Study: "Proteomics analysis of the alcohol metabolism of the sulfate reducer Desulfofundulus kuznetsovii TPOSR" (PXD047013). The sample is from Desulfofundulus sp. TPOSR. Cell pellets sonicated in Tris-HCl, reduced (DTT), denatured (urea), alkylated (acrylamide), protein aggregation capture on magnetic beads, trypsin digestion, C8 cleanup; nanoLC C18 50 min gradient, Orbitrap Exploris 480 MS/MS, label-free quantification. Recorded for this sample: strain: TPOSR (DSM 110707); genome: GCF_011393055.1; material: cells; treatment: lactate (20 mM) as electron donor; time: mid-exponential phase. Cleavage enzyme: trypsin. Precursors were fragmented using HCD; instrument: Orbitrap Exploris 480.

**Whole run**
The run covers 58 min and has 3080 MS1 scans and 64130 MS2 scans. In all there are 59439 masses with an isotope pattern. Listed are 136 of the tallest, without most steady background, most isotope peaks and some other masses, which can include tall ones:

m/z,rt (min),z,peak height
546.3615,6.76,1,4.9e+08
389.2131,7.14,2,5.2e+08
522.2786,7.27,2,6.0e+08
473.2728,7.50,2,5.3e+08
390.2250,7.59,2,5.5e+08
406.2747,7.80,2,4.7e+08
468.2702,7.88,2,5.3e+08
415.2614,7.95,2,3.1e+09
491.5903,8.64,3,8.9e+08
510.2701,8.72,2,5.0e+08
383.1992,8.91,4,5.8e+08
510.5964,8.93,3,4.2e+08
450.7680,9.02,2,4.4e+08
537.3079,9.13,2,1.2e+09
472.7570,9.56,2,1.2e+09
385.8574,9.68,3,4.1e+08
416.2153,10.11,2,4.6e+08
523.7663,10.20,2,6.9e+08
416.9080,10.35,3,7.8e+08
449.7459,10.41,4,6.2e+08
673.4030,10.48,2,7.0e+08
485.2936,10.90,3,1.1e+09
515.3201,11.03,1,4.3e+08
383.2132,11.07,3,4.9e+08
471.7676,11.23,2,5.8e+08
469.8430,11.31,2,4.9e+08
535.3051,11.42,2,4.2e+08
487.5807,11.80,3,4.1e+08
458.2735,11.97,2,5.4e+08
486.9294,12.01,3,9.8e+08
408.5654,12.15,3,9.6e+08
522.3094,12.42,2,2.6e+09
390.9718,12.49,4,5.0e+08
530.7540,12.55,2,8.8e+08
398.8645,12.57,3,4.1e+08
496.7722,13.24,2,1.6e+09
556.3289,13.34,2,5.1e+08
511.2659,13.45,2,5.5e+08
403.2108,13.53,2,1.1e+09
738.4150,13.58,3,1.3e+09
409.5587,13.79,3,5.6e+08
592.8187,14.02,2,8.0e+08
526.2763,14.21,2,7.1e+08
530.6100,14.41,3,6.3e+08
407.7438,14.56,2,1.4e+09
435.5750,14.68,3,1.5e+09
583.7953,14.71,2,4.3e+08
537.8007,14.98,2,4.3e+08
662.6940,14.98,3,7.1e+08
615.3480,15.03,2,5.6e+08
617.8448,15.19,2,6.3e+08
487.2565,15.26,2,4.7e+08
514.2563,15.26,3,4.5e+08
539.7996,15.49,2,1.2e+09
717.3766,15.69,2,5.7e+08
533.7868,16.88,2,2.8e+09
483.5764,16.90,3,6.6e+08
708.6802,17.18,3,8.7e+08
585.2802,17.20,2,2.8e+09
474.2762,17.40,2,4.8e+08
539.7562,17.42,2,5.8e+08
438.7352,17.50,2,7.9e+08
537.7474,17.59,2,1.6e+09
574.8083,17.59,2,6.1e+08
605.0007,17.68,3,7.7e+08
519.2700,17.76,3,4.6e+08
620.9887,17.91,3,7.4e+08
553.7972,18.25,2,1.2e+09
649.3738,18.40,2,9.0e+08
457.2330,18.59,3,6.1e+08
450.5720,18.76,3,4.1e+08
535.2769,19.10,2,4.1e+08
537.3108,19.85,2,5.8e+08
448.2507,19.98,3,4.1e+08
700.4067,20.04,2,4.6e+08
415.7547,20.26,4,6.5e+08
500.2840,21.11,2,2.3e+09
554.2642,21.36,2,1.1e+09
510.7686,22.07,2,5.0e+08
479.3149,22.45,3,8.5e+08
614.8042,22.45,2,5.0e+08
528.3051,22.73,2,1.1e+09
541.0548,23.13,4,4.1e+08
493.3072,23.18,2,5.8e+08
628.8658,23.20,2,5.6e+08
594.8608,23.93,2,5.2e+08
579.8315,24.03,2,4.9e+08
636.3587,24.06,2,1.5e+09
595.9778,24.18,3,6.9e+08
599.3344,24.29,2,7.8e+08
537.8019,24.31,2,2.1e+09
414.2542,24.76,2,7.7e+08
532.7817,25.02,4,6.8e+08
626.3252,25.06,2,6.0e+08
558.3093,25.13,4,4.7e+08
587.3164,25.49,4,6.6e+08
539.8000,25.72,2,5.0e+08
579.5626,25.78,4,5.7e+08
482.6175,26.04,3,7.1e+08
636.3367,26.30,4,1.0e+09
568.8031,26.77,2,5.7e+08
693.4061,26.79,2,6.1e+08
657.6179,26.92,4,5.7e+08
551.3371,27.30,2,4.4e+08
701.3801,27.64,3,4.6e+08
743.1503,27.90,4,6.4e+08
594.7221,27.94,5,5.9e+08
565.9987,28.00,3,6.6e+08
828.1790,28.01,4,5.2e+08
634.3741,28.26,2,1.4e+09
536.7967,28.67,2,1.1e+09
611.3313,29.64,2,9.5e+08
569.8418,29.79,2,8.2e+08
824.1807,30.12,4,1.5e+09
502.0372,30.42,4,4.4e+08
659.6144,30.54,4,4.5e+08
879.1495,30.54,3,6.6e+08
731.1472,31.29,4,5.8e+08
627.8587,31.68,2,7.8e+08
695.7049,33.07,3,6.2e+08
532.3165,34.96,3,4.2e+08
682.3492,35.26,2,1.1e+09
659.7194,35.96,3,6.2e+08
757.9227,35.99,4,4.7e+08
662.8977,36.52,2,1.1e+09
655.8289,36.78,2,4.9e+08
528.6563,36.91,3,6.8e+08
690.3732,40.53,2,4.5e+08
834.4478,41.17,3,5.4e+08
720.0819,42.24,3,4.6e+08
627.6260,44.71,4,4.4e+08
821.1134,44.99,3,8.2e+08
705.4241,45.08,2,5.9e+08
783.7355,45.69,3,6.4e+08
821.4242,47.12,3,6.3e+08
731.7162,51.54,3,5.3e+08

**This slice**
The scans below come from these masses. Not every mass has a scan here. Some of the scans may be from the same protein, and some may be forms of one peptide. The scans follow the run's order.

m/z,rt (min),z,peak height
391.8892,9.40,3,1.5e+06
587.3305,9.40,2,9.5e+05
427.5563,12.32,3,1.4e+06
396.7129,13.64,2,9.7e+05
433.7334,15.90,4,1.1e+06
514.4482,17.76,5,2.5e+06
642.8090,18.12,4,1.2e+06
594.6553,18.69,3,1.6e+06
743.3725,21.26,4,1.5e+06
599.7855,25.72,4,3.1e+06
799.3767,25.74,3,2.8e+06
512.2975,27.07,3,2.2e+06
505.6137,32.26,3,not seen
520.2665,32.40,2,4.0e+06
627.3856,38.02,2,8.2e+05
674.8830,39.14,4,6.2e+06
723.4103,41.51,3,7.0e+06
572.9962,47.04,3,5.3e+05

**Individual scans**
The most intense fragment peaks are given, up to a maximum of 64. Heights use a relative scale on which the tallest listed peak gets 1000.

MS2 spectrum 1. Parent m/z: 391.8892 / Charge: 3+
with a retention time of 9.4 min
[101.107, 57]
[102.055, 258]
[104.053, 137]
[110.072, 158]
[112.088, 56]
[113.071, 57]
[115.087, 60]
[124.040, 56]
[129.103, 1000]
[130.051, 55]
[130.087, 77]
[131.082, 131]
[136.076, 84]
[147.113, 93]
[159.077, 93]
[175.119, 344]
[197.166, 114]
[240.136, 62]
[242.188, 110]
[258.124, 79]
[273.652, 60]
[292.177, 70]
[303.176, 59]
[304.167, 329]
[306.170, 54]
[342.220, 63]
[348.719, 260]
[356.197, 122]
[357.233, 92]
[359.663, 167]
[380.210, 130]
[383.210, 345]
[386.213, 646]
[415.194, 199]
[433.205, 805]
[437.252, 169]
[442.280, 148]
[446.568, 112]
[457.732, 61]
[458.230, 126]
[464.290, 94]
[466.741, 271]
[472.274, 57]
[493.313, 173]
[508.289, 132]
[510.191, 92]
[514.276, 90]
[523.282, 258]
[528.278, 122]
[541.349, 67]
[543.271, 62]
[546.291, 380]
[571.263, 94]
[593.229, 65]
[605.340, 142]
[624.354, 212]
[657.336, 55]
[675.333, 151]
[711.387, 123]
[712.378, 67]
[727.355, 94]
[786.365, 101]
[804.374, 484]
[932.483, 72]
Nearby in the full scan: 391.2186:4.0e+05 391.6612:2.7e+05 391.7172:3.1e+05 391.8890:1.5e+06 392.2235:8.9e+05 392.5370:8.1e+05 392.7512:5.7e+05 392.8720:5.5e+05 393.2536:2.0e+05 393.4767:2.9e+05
Interpreted peaks: {"y3": 433.205, "p-NH3+++": 386.213, "y6": 804.374, "y4": 546.291, "y1": 175.119, "y2": 304.167, "y7++": 466.741, "Imm-E": 102.055, "y8++": 523.282, "y3-H2O": 415.194, "y5": 675.333, "y7-NH3++": 458.230, "y4-H2O": 528.278, "b2": 242.188, "y6-H2O": 786.365, "y8-H2O++": 514.276, "y7": 932.483, "y7-H2O++": 457.732, "y4++": 273.652, "a1": 101.107, "Imm-R-NH3": 112.088, "b5-NH3++": 306.170}
Call: KIKEELEER, very high

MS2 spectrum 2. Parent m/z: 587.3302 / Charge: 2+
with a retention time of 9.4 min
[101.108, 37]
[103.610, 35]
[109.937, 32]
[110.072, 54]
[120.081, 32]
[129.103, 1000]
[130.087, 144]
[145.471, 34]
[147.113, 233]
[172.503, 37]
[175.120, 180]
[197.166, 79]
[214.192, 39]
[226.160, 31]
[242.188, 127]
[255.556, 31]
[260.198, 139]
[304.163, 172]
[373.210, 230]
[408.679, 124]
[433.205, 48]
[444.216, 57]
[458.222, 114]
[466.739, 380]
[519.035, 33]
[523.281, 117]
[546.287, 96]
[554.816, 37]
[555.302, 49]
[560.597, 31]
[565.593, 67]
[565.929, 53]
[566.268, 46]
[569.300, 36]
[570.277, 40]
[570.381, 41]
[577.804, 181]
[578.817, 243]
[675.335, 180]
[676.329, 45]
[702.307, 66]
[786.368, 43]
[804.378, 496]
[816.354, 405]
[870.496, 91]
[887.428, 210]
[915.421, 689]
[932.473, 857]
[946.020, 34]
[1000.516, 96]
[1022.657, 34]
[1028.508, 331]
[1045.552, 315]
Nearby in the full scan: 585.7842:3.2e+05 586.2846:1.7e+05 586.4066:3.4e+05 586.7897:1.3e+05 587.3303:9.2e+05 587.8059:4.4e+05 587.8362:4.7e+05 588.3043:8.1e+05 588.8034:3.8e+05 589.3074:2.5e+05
The same neutral mass as scan 1, at another charge and at about the same time. The peaks in common include that scan's y2, y3, y4, y5, y6, y7, y7++ and y8++.
Interpreted peaks: {"y7": 932.473, "y6": 804.378, "y7++": 466.739, "y8": 1045.552, "p-NH3++": 578.817, "y1": 175.120, "y5": 675.335, "y2": 304.163, "b2": 242.188, "y8++": 523.281, "y7-NH3++": 458.222, "y4": 546.287, "b7": 870.496, "y3": 433.205, "y6-H2O": 786.368, "a2": 214.192, "a1": 101.108}
Call: KIKEELEER, very high

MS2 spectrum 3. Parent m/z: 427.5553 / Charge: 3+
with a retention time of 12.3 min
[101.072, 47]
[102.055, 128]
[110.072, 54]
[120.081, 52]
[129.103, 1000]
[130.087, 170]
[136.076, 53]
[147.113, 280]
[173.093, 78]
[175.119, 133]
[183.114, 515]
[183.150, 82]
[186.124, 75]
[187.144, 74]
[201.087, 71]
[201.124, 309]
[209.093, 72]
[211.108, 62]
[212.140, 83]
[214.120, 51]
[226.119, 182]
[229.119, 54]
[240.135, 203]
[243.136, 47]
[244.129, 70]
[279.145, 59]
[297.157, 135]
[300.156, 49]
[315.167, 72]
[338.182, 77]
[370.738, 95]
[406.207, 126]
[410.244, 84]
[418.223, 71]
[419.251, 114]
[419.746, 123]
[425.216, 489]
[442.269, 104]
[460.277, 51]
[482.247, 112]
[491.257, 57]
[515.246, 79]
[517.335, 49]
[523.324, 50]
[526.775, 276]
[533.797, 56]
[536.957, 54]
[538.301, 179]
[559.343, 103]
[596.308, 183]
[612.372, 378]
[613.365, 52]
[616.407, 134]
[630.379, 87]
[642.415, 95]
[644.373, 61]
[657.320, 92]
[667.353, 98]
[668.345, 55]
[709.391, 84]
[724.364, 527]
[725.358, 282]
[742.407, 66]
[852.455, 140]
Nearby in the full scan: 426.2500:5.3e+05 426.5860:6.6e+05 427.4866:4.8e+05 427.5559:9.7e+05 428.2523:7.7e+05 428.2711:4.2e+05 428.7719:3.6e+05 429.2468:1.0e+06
Interpreted peaks: {"y6": 724.364, "y3": 425.216, "a2": 201.124, "y9++": 526.775, "b6-H2O": 596.308, "y4": 538.301, "y7": 852.455, "EKG-H2O internal": 297.157, "y1": 175.119, "a1": 102.055, "y8-H2O++": 482.247, "y2": 338.182, "EKG internal": 315.167, "y7-NH3++": 418.223, "b2-H2O": 211.108, "y8++": 491.257, "b2": 229.119, "Imm-Y": 136.076, "b3": 300.156}
Call: EVAEKGEISYR, very high

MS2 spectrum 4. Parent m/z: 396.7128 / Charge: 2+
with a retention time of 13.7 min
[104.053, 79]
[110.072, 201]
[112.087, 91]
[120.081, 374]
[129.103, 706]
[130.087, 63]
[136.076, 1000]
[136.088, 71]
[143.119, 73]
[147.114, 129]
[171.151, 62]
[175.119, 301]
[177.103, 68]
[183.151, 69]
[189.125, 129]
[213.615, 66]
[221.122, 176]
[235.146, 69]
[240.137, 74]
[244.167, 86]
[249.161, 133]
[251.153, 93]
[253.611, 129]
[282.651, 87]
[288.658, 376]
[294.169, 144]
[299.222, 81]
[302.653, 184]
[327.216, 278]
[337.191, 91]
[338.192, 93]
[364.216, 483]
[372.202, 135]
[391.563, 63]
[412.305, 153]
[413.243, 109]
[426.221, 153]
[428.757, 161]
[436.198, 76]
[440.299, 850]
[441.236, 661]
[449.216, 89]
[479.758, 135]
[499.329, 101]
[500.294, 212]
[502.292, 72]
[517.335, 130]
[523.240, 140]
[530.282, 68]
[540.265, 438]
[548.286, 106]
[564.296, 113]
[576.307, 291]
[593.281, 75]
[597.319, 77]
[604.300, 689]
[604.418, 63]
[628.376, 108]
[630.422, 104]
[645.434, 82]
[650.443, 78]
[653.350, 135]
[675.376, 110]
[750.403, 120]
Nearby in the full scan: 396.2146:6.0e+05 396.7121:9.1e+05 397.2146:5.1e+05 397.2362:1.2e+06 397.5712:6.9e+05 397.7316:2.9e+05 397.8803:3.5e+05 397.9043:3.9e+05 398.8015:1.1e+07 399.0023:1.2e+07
Interpreted peaks: no ion series assigned
Call: unassigned
Seems to contain ions of: RGLLPLNHNR (3+, m/z 397.24): y1 175.119, b3 327.216, y3 426.221, b4 440.299, y4 540.265, y5 653.350, y6 750.403

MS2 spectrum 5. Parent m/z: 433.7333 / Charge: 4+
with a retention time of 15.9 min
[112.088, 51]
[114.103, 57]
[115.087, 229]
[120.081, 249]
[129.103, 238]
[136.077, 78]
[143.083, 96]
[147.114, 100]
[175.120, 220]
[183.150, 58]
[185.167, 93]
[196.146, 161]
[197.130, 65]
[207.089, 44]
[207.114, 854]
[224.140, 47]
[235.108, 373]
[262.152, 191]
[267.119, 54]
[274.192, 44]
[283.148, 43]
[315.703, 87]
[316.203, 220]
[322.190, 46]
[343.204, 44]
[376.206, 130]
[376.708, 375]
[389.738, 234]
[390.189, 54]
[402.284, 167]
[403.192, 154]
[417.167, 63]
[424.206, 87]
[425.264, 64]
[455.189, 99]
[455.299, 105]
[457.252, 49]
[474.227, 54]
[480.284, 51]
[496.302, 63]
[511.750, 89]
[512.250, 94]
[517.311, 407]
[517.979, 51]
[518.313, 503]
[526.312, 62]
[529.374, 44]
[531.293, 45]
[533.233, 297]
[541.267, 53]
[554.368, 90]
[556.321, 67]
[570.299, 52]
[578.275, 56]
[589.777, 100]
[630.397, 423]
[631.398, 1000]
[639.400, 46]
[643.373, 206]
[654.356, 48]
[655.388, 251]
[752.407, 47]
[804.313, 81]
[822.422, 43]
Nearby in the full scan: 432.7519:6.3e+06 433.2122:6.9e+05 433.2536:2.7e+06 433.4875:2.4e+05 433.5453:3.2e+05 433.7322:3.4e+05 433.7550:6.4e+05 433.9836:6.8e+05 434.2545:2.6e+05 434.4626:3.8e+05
Interpreted peaks: no ion series assigned
Call: none found

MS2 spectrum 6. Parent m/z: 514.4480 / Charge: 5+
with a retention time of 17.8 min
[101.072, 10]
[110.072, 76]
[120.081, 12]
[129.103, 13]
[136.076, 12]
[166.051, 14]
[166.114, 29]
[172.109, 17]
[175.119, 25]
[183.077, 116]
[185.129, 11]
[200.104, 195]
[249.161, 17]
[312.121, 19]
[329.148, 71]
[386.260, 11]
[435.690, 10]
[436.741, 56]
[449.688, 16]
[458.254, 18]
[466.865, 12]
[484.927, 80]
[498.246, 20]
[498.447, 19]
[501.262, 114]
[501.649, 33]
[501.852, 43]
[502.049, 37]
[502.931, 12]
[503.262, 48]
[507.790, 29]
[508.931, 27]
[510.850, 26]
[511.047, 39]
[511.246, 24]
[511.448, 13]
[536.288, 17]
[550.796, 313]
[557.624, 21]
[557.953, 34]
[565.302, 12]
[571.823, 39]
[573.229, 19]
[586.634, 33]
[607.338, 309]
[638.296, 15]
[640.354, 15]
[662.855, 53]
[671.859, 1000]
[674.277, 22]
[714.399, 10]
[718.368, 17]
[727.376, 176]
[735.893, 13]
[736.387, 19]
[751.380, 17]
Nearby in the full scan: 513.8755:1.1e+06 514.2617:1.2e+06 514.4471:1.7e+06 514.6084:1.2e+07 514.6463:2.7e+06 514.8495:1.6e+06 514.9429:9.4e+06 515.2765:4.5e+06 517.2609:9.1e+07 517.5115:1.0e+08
Interpreted peaks: {"Imm-H": 110.072, "p-CH4SO^5 isotope": 501.852, "y10++": 571.823, "p-NH3^5": 511.047, "p-CH4SO^5 2nd isotope": 502.049, "y14+++ isotope": 557.953, "p-CH4SO^5": 501.649, "y15+++": 586.634, "y9++": 507.790, "y2++": 166.114, "p-H2O^5": 510.850, "y1": 175.119, "p-NH3^5 isotope": 511.246, "b6": 674.277, "y14+++": 557.624, "b5": 573.229, "y8++": 458.254, "b8++": 449.688, "y11++": 640.354, "p-NH3^5 2nd isotope": 511.448, "Imm-F": 120.081, "Imm-Q": 101.072}
Call: RDDDATHSPM(ox)FHQVEGLAVDRR, high

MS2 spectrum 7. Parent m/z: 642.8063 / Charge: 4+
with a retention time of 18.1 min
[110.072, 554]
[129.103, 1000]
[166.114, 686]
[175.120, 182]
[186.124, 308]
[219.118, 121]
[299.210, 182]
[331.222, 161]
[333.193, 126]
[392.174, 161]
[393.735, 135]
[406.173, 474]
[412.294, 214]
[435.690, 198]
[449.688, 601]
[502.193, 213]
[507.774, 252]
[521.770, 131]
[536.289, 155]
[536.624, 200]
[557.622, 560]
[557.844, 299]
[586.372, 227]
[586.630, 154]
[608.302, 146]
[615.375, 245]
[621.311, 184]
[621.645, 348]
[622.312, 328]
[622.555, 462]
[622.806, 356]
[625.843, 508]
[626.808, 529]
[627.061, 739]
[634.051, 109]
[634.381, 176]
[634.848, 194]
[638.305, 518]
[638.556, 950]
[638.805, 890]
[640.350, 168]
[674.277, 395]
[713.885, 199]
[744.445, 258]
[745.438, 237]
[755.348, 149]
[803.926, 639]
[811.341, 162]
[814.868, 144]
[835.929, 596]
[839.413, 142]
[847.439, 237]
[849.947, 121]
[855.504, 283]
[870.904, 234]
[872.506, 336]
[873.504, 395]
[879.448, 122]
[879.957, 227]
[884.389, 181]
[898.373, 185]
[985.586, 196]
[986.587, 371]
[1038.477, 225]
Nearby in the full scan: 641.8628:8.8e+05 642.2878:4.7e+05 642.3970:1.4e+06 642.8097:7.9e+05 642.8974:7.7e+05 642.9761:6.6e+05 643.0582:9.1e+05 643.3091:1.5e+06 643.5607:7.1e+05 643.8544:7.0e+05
The same neutral mass as scan 6, in a different charge state and at about the same time. Recurring here: scan 6's b6, b8++, y1, y2++, y11++, y14+++ and y15+++.
Interpreted peaks: {"p-NH3++++": 638.556, "p-NH3++++ isotope": 638.805, "p-CH4SO++++ isotope": 627.061, "y2++": 166.114, "y14-CH4SO++": 803.926, "b8++": 449.688, "y14++": 835.929, "y14+++": 557.622, "Imm-H": 110.072, "p-CH4SO++++": 626.808, "p-H2O++++": 638.305, "b7++": 406.173, "b6": 674.277, "y15++ isotope": 879.957, "b4": 502.193, "y12++": 713.885, "b8": 898.373, "y1": 175.120, "y11++": 640.350, "b7": 811.341, "y2": 331.222, "y15+++": 586.630, "y7++": 393.735, "y15++": 879.448}
Call: RDDDATHSPM(ox)FHQVEGLAVDRR, high
Likely also present: LGKLQAQLVTGR (2+, m/z 642.40): b3 299.210, y3 333.193, b4 412.294, y7 744.445, y9 985.586

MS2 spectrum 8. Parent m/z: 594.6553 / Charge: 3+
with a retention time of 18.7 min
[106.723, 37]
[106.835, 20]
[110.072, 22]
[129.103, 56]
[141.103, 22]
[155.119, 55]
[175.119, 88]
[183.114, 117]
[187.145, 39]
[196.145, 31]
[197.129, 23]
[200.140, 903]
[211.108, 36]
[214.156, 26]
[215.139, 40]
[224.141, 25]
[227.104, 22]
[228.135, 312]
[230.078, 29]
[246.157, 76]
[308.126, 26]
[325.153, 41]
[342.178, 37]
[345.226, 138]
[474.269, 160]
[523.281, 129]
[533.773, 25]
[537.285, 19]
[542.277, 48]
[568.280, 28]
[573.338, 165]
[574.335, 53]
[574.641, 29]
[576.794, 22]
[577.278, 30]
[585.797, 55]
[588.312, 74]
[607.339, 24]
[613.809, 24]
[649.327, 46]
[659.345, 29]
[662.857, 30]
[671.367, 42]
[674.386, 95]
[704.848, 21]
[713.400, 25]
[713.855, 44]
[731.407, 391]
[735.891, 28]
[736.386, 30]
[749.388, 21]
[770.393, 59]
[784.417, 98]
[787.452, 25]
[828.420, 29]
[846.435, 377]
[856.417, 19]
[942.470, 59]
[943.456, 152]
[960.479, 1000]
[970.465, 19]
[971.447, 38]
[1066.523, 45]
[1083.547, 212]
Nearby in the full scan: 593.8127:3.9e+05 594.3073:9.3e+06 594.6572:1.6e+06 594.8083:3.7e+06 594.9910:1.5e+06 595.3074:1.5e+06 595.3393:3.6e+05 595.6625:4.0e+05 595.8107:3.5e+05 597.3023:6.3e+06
Interpreted peaks: {"y4": 474.269, "y14+++": 523.281, "y14++": 784.417, "y1": 175.119, "y2": 246.157, "y5": 588.312, "y12++": 671.367, "b2": 215.139, "a2": 187.145, "y13++ isotope": 736.386, "y12-NH3++": 662.857, "y6": 659.345, "y13++": 735.891, "y7": 787.452, "y11++": 607.339, "b2-H2O": 197.129}
Call: LTPEQGQQIKANLDAR, high

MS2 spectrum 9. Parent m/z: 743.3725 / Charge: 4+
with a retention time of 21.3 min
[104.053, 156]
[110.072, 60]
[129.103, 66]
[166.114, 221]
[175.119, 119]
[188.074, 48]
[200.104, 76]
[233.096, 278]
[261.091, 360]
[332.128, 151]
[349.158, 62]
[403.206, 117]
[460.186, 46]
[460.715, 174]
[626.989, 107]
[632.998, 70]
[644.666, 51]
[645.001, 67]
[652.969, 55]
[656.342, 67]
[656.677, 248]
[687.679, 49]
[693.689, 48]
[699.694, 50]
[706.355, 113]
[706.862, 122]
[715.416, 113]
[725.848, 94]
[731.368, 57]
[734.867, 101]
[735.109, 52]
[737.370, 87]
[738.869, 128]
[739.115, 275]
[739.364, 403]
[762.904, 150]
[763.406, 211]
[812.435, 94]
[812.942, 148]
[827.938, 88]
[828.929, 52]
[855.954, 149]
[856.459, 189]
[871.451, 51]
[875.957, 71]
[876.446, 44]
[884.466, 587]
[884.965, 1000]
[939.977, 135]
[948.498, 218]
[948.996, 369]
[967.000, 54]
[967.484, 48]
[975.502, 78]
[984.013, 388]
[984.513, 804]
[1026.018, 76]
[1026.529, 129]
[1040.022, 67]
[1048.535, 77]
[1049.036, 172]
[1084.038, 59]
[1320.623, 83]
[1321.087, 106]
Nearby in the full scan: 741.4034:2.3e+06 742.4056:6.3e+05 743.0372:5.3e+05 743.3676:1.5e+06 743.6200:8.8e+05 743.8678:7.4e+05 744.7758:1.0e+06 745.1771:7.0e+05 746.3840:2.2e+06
Interpreted peaks: {"p-NH3++++ isotope": 739.364, "p-NH3++++": 739.115, "y2++": 166.114, "b7++": 460.715, "Imm-M": 104.053, "y16++": 939.977, "p-H2O++++": 738.869, "y1": 175.119, "b6++": 403.206, "y16+++": 626.989, "y14++": 827.938, "b23++": 1320.623, "y18++": 1026.018, "Imm-H": 110.072, "b16+++": 652.969, "y15++": 871.451}
Call: VYRRDDDATHSPMFHQVEGLAVDRR, high

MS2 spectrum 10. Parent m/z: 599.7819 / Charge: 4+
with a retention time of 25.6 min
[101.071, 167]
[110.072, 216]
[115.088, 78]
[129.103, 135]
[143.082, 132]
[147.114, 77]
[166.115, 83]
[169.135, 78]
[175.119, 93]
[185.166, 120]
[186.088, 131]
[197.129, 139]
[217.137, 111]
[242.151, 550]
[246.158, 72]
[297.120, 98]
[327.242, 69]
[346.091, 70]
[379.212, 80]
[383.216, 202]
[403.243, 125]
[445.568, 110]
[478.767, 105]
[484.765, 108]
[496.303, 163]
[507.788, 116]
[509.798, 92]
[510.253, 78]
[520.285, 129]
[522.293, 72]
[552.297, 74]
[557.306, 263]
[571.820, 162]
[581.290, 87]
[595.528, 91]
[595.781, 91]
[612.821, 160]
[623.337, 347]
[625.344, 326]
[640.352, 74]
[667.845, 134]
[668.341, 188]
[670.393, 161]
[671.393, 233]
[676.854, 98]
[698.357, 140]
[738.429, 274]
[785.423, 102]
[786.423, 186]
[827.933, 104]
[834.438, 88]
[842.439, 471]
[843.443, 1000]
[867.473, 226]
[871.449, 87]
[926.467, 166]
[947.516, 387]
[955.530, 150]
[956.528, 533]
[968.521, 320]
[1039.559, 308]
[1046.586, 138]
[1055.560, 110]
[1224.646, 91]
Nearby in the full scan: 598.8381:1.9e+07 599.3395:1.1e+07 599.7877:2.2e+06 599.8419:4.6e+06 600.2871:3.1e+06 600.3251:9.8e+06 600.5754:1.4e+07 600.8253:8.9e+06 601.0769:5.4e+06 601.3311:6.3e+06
Compared with scan 9, this peptide measures about 574.36 Da lighter. Shared peaks include that scan's y1, y2++, y14++ and y15++.
Interpreted peaks: {"Imm-H": 110.072, "Imm-Q": 101.071, "y10++": 571.820, "y9++": 507.788, "y14++": 827.933, "y1": 175.119, "p-NH3++++ isotope": 595.781, "p-NH3++++": 595.528, "y15++": 871.449, "y2++": 166.115, "y14+++": 552.297, "y11++": 640.352, "b3": 346.091}
Call: DDDATHSPMFHQVEGLAVDRR, high
Likely also present: IMLHQPLGGVQGQATEIEIHAR (4+, m/z 600.32): y2 246.158, y3 383.216, y4 496.303, b5 623.337, y5 625.344, y6 738.429, y7 867.473, b9 947.516, y8 968.521, y9 1039.559, b10 1046.586, y11 1224.646

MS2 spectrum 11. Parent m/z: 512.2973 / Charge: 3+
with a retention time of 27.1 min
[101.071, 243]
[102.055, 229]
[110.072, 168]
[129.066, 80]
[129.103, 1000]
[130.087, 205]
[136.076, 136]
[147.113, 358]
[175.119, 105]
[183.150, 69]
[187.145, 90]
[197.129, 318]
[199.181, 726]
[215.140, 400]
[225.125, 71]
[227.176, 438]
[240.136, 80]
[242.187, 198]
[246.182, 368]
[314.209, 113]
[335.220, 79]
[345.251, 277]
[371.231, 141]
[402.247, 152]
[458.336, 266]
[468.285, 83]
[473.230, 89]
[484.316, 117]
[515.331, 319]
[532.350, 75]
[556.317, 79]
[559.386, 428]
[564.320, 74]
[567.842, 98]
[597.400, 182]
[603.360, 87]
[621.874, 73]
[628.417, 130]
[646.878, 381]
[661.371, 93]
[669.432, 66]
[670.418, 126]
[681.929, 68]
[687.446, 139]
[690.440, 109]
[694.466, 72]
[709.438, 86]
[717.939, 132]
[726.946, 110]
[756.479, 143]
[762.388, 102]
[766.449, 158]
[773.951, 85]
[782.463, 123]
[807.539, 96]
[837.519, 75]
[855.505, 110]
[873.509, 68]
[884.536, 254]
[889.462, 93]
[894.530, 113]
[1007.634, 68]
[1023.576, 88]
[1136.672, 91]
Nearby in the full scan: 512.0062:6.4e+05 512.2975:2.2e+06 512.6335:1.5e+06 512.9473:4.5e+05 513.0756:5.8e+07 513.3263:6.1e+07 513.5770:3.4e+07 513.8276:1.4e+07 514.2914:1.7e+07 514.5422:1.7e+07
Interpreted peaks: {"a2": 215.140, "y11++": 646.878, "y4": 515.331, "y7": 884.536, "Imm-Q": 101.071, "a1": 102.055, "Imm-H": 110.072, "y3": 402.247, "y6": 756.479, "y5": 628.417, "y1": 175.119, "b7-NH3": 762.388, "y9++": 567.842, "b8-H2O": 889.462, "y10++": 603.360, "b2-H2O": 225.125}
Call: ELSALHQQIINLR, very high
Likely also present: ILLKEPIKQLGEQTLVVK (4+, m/z 513.08): y1 147.113, b2 227.176, y2 246.182, y3 345.251, y4 458.336, y5 559.386, b5 597.400, y6 687.446, b7 807.539, y8 873.509

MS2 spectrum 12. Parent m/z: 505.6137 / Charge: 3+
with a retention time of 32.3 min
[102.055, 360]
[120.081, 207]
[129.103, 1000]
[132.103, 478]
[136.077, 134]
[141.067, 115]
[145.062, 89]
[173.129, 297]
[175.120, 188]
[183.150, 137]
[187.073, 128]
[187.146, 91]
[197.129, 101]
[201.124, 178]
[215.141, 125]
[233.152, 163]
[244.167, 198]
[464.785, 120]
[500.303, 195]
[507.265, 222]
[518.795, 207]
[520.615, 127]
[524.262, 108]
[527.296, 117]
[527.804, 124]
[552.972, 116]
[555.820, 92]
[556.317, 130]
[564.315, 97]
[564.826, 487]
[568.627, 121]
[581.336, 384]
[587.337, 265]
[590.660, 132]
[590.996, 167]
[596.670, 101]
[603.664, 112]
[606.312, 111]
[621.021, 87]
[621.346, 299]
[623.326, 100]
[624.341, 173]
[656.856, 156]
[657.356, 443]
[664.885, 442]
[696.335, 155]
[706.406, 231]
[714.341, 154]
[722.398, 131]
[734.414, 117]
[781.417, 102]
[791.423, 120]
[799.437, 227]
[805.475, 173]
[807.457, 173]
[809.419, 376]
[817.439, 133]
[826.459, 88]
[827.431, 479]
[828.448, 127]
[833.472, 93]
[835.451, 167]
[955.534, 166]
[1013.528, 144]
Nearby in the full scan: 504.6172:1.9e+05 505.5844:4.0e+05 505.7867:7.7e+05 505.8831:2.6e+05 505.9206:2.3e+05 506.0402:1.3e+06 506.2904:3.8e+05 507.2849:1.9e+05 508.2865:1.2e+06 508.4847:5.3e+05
Interpreted peaks: {"y9++": 564.826, "y11++": 664.885, "Imm-E": 102.055, "y8++": 500.303, "y1": 175.120, "y12++": 722.398, "y9-NH3++": 556.317, "b2": 187.073, "y7++": 464.785, "y9-H2O++": 555.820}
Call: ADSLEALEEIRIR, very high

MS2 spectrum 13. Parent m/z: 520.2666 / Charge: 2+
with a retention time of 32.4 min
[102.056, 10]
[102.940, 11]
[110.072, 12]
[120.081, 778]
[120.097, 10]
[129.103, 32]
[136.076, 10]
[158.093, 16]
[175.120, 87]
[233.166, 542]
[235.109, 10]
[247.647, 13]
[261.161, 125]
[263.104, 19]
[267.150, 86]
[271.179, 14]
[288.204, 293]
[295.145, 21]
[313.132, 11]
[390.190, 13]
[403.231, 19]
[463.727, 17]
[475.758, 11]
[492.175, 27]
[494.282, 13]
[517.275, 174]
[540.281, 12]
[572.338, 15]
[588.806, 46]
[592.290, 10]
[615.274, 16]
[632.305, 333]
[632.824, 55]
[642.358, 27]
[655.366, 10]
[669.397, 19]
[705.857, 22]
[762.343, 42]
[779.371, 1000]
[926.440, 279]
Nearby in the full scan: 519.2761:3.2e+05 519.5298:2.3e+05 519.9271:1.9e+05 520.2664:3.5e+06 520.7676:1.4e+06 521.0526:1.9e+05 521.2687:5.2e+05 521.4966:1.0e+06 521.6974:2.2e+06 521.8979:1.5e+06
Interpreted peaks: {"y6": 779.371, "Imm-F": 120.081, "a2": 233.166, "y5": 632.305, "y2": 288.204, "y7": 926.440, "y4": 517.275, "b2": 261.161, "y1": 175.120, "FF-CO internal": 267.150, "y6-NH3": 762.343, "FDND internal": 492.175, "FF internal": 295.145, "FD internal": 263.104, "y3": 403.231, "y7++": 463.727, "y1-NH3": 158.093, "y5-NH3": 615.274, "y2-NH3": 271.179, "y6++": 390.190, "FD-CO internal": 235.109}
Call: LFFDNDLR, very high

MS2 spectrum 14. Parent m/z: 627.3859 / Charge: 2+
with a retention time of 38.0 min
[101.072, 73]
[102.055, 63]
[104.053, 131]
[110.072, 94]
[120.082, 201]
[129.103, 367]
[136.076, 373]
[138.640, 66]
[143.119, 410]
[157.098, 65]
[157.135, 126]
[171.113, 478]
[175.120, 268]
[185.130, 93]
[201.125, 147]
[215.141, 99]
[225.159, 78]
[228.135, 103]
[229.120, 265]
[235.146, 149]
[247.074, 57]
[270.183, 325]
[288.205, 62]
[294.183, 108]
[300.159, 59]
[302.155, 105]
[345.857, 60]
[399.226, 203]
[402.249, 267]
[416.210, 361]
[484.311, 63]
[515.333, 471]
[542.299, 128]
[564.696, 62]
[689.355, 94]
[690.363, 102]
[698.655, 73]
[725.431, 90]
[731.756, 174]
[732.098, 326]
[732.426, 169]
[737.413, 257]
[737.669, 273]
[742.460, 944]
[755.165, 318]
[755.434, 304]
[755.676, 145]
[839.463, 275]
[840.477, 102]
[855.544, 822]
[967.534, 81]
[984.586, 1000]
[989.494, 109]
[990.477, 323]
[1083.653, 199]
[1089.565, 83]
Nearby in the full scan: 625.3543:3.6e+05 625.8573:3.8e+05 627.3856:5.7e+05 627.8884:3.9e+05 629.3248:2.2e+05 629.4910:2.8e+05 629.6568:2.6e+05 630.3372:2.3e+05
Interpreted peaks: {"y8": 984.586, "y6": 742.460, "y7": 855.544, "b2": 171.113, "y4": 515.333, "a2": 143.119, "b3": 270.183, "y1": 175.120, "y3": 402.249, "VE internal": 229.120, "b4": 399.226, "y9": 1083.653, "VE-CO internal": 201.125, "IN internal": 228.135, "y6-NH3": 725.431, "Imm-E": 102.055, "y2": 288.205}
Call: GLVEINLINIR, very high

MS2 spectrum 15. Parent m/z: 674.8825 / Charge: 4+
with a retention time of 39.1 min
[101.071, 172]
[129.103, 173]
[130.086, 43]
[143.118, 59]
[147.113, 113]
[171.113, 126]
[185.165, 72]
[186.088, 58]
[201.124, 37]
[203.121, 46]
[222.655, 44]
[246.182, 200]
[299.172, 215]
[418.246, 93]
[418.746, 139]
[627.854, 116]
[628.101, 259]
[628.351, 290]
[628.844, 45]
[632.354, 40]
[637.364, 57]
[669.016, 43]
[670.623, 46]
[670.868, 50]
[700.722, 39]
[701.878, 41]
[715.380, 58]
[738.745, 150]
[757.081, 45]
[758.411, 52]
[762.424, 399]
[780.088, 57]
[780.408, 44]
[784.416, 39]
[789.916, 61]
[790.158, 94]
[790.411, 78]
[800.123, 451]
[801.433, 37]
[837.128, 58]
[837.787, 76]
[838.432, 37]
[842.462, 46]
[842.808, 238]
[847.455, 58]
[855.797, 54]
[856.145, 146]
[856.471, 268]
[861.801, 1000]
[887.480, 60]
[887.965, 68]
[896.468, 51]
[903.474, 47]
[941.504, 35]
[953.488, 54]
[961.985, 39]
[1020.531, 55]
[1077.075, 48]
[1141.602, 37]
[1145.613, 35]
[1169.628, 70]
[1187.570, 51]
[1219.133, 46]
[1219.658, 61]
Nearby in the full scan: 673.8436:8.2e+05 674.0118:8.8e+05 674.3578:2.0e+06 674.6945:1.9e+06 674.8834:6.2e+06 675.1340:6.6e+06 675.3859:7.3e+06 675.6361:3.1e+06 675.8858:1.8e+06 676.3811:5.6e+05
Interpreted peaks: {"y23+++": 861.801, "y21+++": 800.123, "y20+++": 762.424, "y11-H2O++": 628.351, "y22+++": 842.808, "b3": 299.172, "y2": 246.182, "y1-H2O": 129.103, "Imm-Q": 101.071, "y19+++": 738.745, "b2": 171.113, "y1": 147.113, "a2": 143.118, "GQ internal": 186.088, "y11++": 637.364, "y13++": 758.411, "p-NH3++++ isotope": 670.868, "y8": 903.474, "p-NH3++++": 670.623, "y11-NH3++": 628.844, "y1-NH3": 130.086, "y12++": 701.878, "y22++++": 632.354, "y18+++": 700.722, "SI internal": 201.124, "y10": 1145.613}
Call: IGQLANSIREVLEKELAERTAEVK, very high

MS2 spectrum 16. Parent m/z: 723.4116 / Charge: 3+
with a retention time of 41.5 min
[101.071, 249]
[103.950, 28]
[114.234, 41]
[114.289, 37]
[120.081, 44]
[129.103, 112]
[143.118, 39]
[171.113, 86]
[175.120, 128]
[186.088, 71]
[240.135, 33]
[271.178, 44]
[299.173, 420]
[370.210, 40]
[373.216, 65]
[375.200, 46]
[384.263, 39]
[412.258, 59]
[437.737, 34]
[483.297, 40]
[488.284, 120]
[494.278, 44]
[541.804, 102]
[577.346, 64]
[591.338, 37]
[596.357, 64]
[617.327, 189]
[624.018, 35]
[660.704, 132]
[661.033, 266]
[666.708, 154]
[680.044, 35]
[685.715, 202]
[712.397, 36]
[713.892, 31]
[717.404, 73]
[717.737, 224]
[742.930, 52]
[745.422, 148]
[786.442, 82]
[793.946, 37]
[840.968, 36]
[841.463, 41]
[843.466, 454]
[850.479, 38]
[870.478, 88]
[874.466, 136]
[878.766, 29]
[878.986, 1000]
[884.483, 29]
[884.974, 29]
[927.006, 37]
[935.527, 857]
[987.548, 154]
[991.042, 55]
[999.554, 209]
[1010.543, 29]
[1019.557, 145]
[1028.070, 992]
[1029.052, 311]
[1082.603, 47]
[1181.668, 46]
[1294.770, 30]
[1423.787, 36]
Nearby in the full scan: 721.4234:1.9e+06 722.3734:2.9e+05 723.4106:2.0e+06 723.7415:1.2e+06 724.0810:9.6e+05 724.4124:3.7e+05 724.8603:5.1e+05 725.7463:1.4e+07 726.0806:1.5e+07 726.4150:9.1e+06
Relative to scan 15, the neutral mass is about 528.29 Da lighter. The peaks in common include scan 15's b2 and b3. Moved by the same mass, divided by the ion's charge: scan 15's y10 to 617.327 (y5 here), y11++ to 373.216 (y6++ here), y12++ to 437.737 (y7++ here), y13++ to 494.278 (y8++ here), y21+++ to 624.018 (y16+++ here).
Interpreted peaks: {"y15++": 878.986, "y18++": 1028.070, "y16++": 935.527, "y14++": 843.466, "b3": 299.173, "Imm-Q": 101.071, "p-NH3+++": 717.737, "y17++": 999.554, "y18+++": 685.715, "y5": 617.327, "y8": 987.548, "y17+++": 666.708, "y6": 745.422, "y18-NH3++": 1019.557, "y7": 874.466, "y1": 175.120, "y4": 488.284, "b10++": 541.804, "y15-NH3++": 870.478, "b2": 171.113, "y13++": 786.442, "p-H2O+++": 717.404, "GQ internal": 186.088, "y6++": 373.216, "b4": 412.258, "y17-NH3++": 991.042, "y12++": 742.930, "b10": 1082.603, "y3": 375.200, "b11": 1181.668, "y8++": 494.278, "a3": 271.178, "b15++ isotope": 841.463, "b5": 483.297, "GQLA internal": 370.210, "a4": 384.263, "a2": 143.118, "y16-NH3++": 927.006, "b11++": 591.338, "b15++": 840.968, "b13++": 712.397, "b13": 1423.787, "y16+++": 624.018, "y7++": 437.737}
Call: IGQLANSIREVLEKELAER, very high

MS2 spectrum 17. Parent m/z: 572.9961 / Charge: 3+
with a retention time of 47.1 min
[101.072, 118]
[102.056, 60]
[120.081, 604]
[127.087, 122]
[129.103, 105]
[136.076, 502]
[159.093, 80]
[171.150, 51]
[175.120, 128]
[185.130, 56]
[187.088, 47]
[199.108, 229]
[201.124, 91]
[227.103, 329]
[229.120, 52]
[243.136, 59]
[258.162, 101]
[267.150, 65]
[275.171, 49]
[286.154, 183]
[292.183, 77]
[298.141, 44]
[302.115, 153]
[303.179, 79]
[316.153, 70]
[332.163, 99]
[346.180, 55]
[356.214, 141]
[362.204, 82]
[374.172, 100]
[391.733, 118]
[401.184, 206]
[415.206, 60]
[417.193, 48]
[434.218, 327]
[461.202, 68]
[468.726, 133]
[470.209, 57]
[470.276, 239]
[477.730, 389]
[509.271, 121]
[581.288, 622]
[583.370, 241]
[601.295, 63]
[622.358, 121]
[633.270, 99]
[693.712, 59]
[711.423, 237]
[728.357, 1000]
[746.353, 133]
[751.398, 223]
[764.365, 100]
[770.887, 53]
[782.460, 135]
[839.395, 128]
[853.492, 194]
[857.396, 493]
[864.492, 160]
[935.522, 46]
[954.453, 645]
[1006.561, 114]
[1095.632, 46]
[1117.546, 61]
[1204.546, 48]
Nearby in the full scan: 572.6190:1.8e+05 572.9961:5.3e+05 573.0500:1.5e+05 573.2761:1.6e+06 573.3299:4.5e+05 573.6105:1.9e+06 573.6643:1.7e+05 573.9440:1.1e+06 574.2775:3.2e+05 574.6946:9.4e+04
Interpreted peaks: {"Imm-F": 120.081, "b4": 470.276, "b6": 711.423, "y6": 751.398, "b8": 853.492, "y7": 864.492, "b6++": 356.214, "b7": 782.460, "y4": 509.271, "y5": 622.358, "b7++": 391.733, "Imm-Q": 101.072, "y9": 1006.561, "y1-H2O": 129.103, "y3": 362.204, "b5++": 292.183, "Imm-E": 102.056, "y2": 275.171, "b10": 1095.632, "y8": 935.522}
Call: RAEILQAALELFSQK, very high
Likely also present: VWDLSYPEFFMQR (3+, m/z 573.28): y1 175.120, b2 286.154, y2 303.179, b3 401.184, y3 434.218, y4 581.288, y5 728.357, b6 764.365, y6 857.396, y7 954.453, y9 1204.546

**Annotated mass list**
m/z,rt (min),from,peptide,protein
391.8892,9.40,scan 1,KIKEELEER,precorrin-2 dehydrogenase (A0A1M6L6T5)
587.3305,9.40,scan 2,KIKEELEER,precorrin-2 dehydrogenase (A0A1M6L6T5)
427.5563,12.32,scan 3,EVAEKGEISYR,precorrin-2 dehydrogenase (A0A1M6L6T5)
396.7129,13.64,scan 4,not assigned,-
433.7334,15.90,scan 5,not assigned,-
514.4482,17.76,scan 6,RDDDATHSPM(ox)FHQVEGLAVDRR,pheS
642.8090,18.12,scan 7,RDDDATHSPM(ox)FHQVEGLAVDRR,pheS
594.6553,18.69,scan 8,LTPEQGQQIKANLDAR,DUF2680 domain-containing protein (A0A1M6CJ99)
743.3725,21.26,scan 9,VYRRDDDATHSPMFHQVEGLAVDRR,pheS
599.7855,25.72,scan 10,DDDATHSPMFHQVEGLAVDRR,pheS
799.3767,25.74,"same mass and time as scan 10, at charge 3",DDDATHSPMFHQVEGLAVDRR,pheS
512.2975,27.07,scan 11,ELSALHQQIINLR,DUF2680 domain-containing protein (A0A1M6CJ99)
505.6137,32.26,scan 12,ADSLEALEEIRIR,pheS
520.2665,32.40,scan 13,LFFDNDLR,pheS
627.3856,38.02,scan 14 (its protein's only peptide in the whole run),GLVEINLINIR,trmD (rests on one peptide)
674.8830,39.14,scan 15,IGQLANSIREVLEKELAERTAEVK,pheS
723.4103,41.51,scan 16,IGQLANSIREVLEKELAER,pheS
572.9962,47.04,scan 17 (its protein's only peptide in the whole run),RAEILQAALELFSQK,"Transcriptional regulator, TetR family (A0A1M6CQX2) (rests on one peptide)"

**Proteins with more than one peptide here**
- Scans 1, 2 and 3: 2 peptides of precorrin-2 dehydrogenase (SAMN02745219_03065, A0A1M6L6T5, Desulfofundulus thermosubterraneus). These scans cover residues 52-62 and 139-147 of its 215 residues.
- Scans 6, 7, 9, 10, 12, 13, 15 and 16: 7 peptides of Phenylalanine--tRNA ligase alpha subunit (pheS, A0A1M6F6U9, Desulfofundulus thermosubterraneus). These scans cover residues 19-31, 57-80, 196-220 and 328-335 of its 340 residues.
- Scans 8 and 11: 2 peptides of DUF2680 domain-containing protein (SAMN02745219_00700, A0A1M6CJ99, Desulfofundulus thermosubterraneus). These scans cover residues 37-49 and 62-77 of its 133 residues.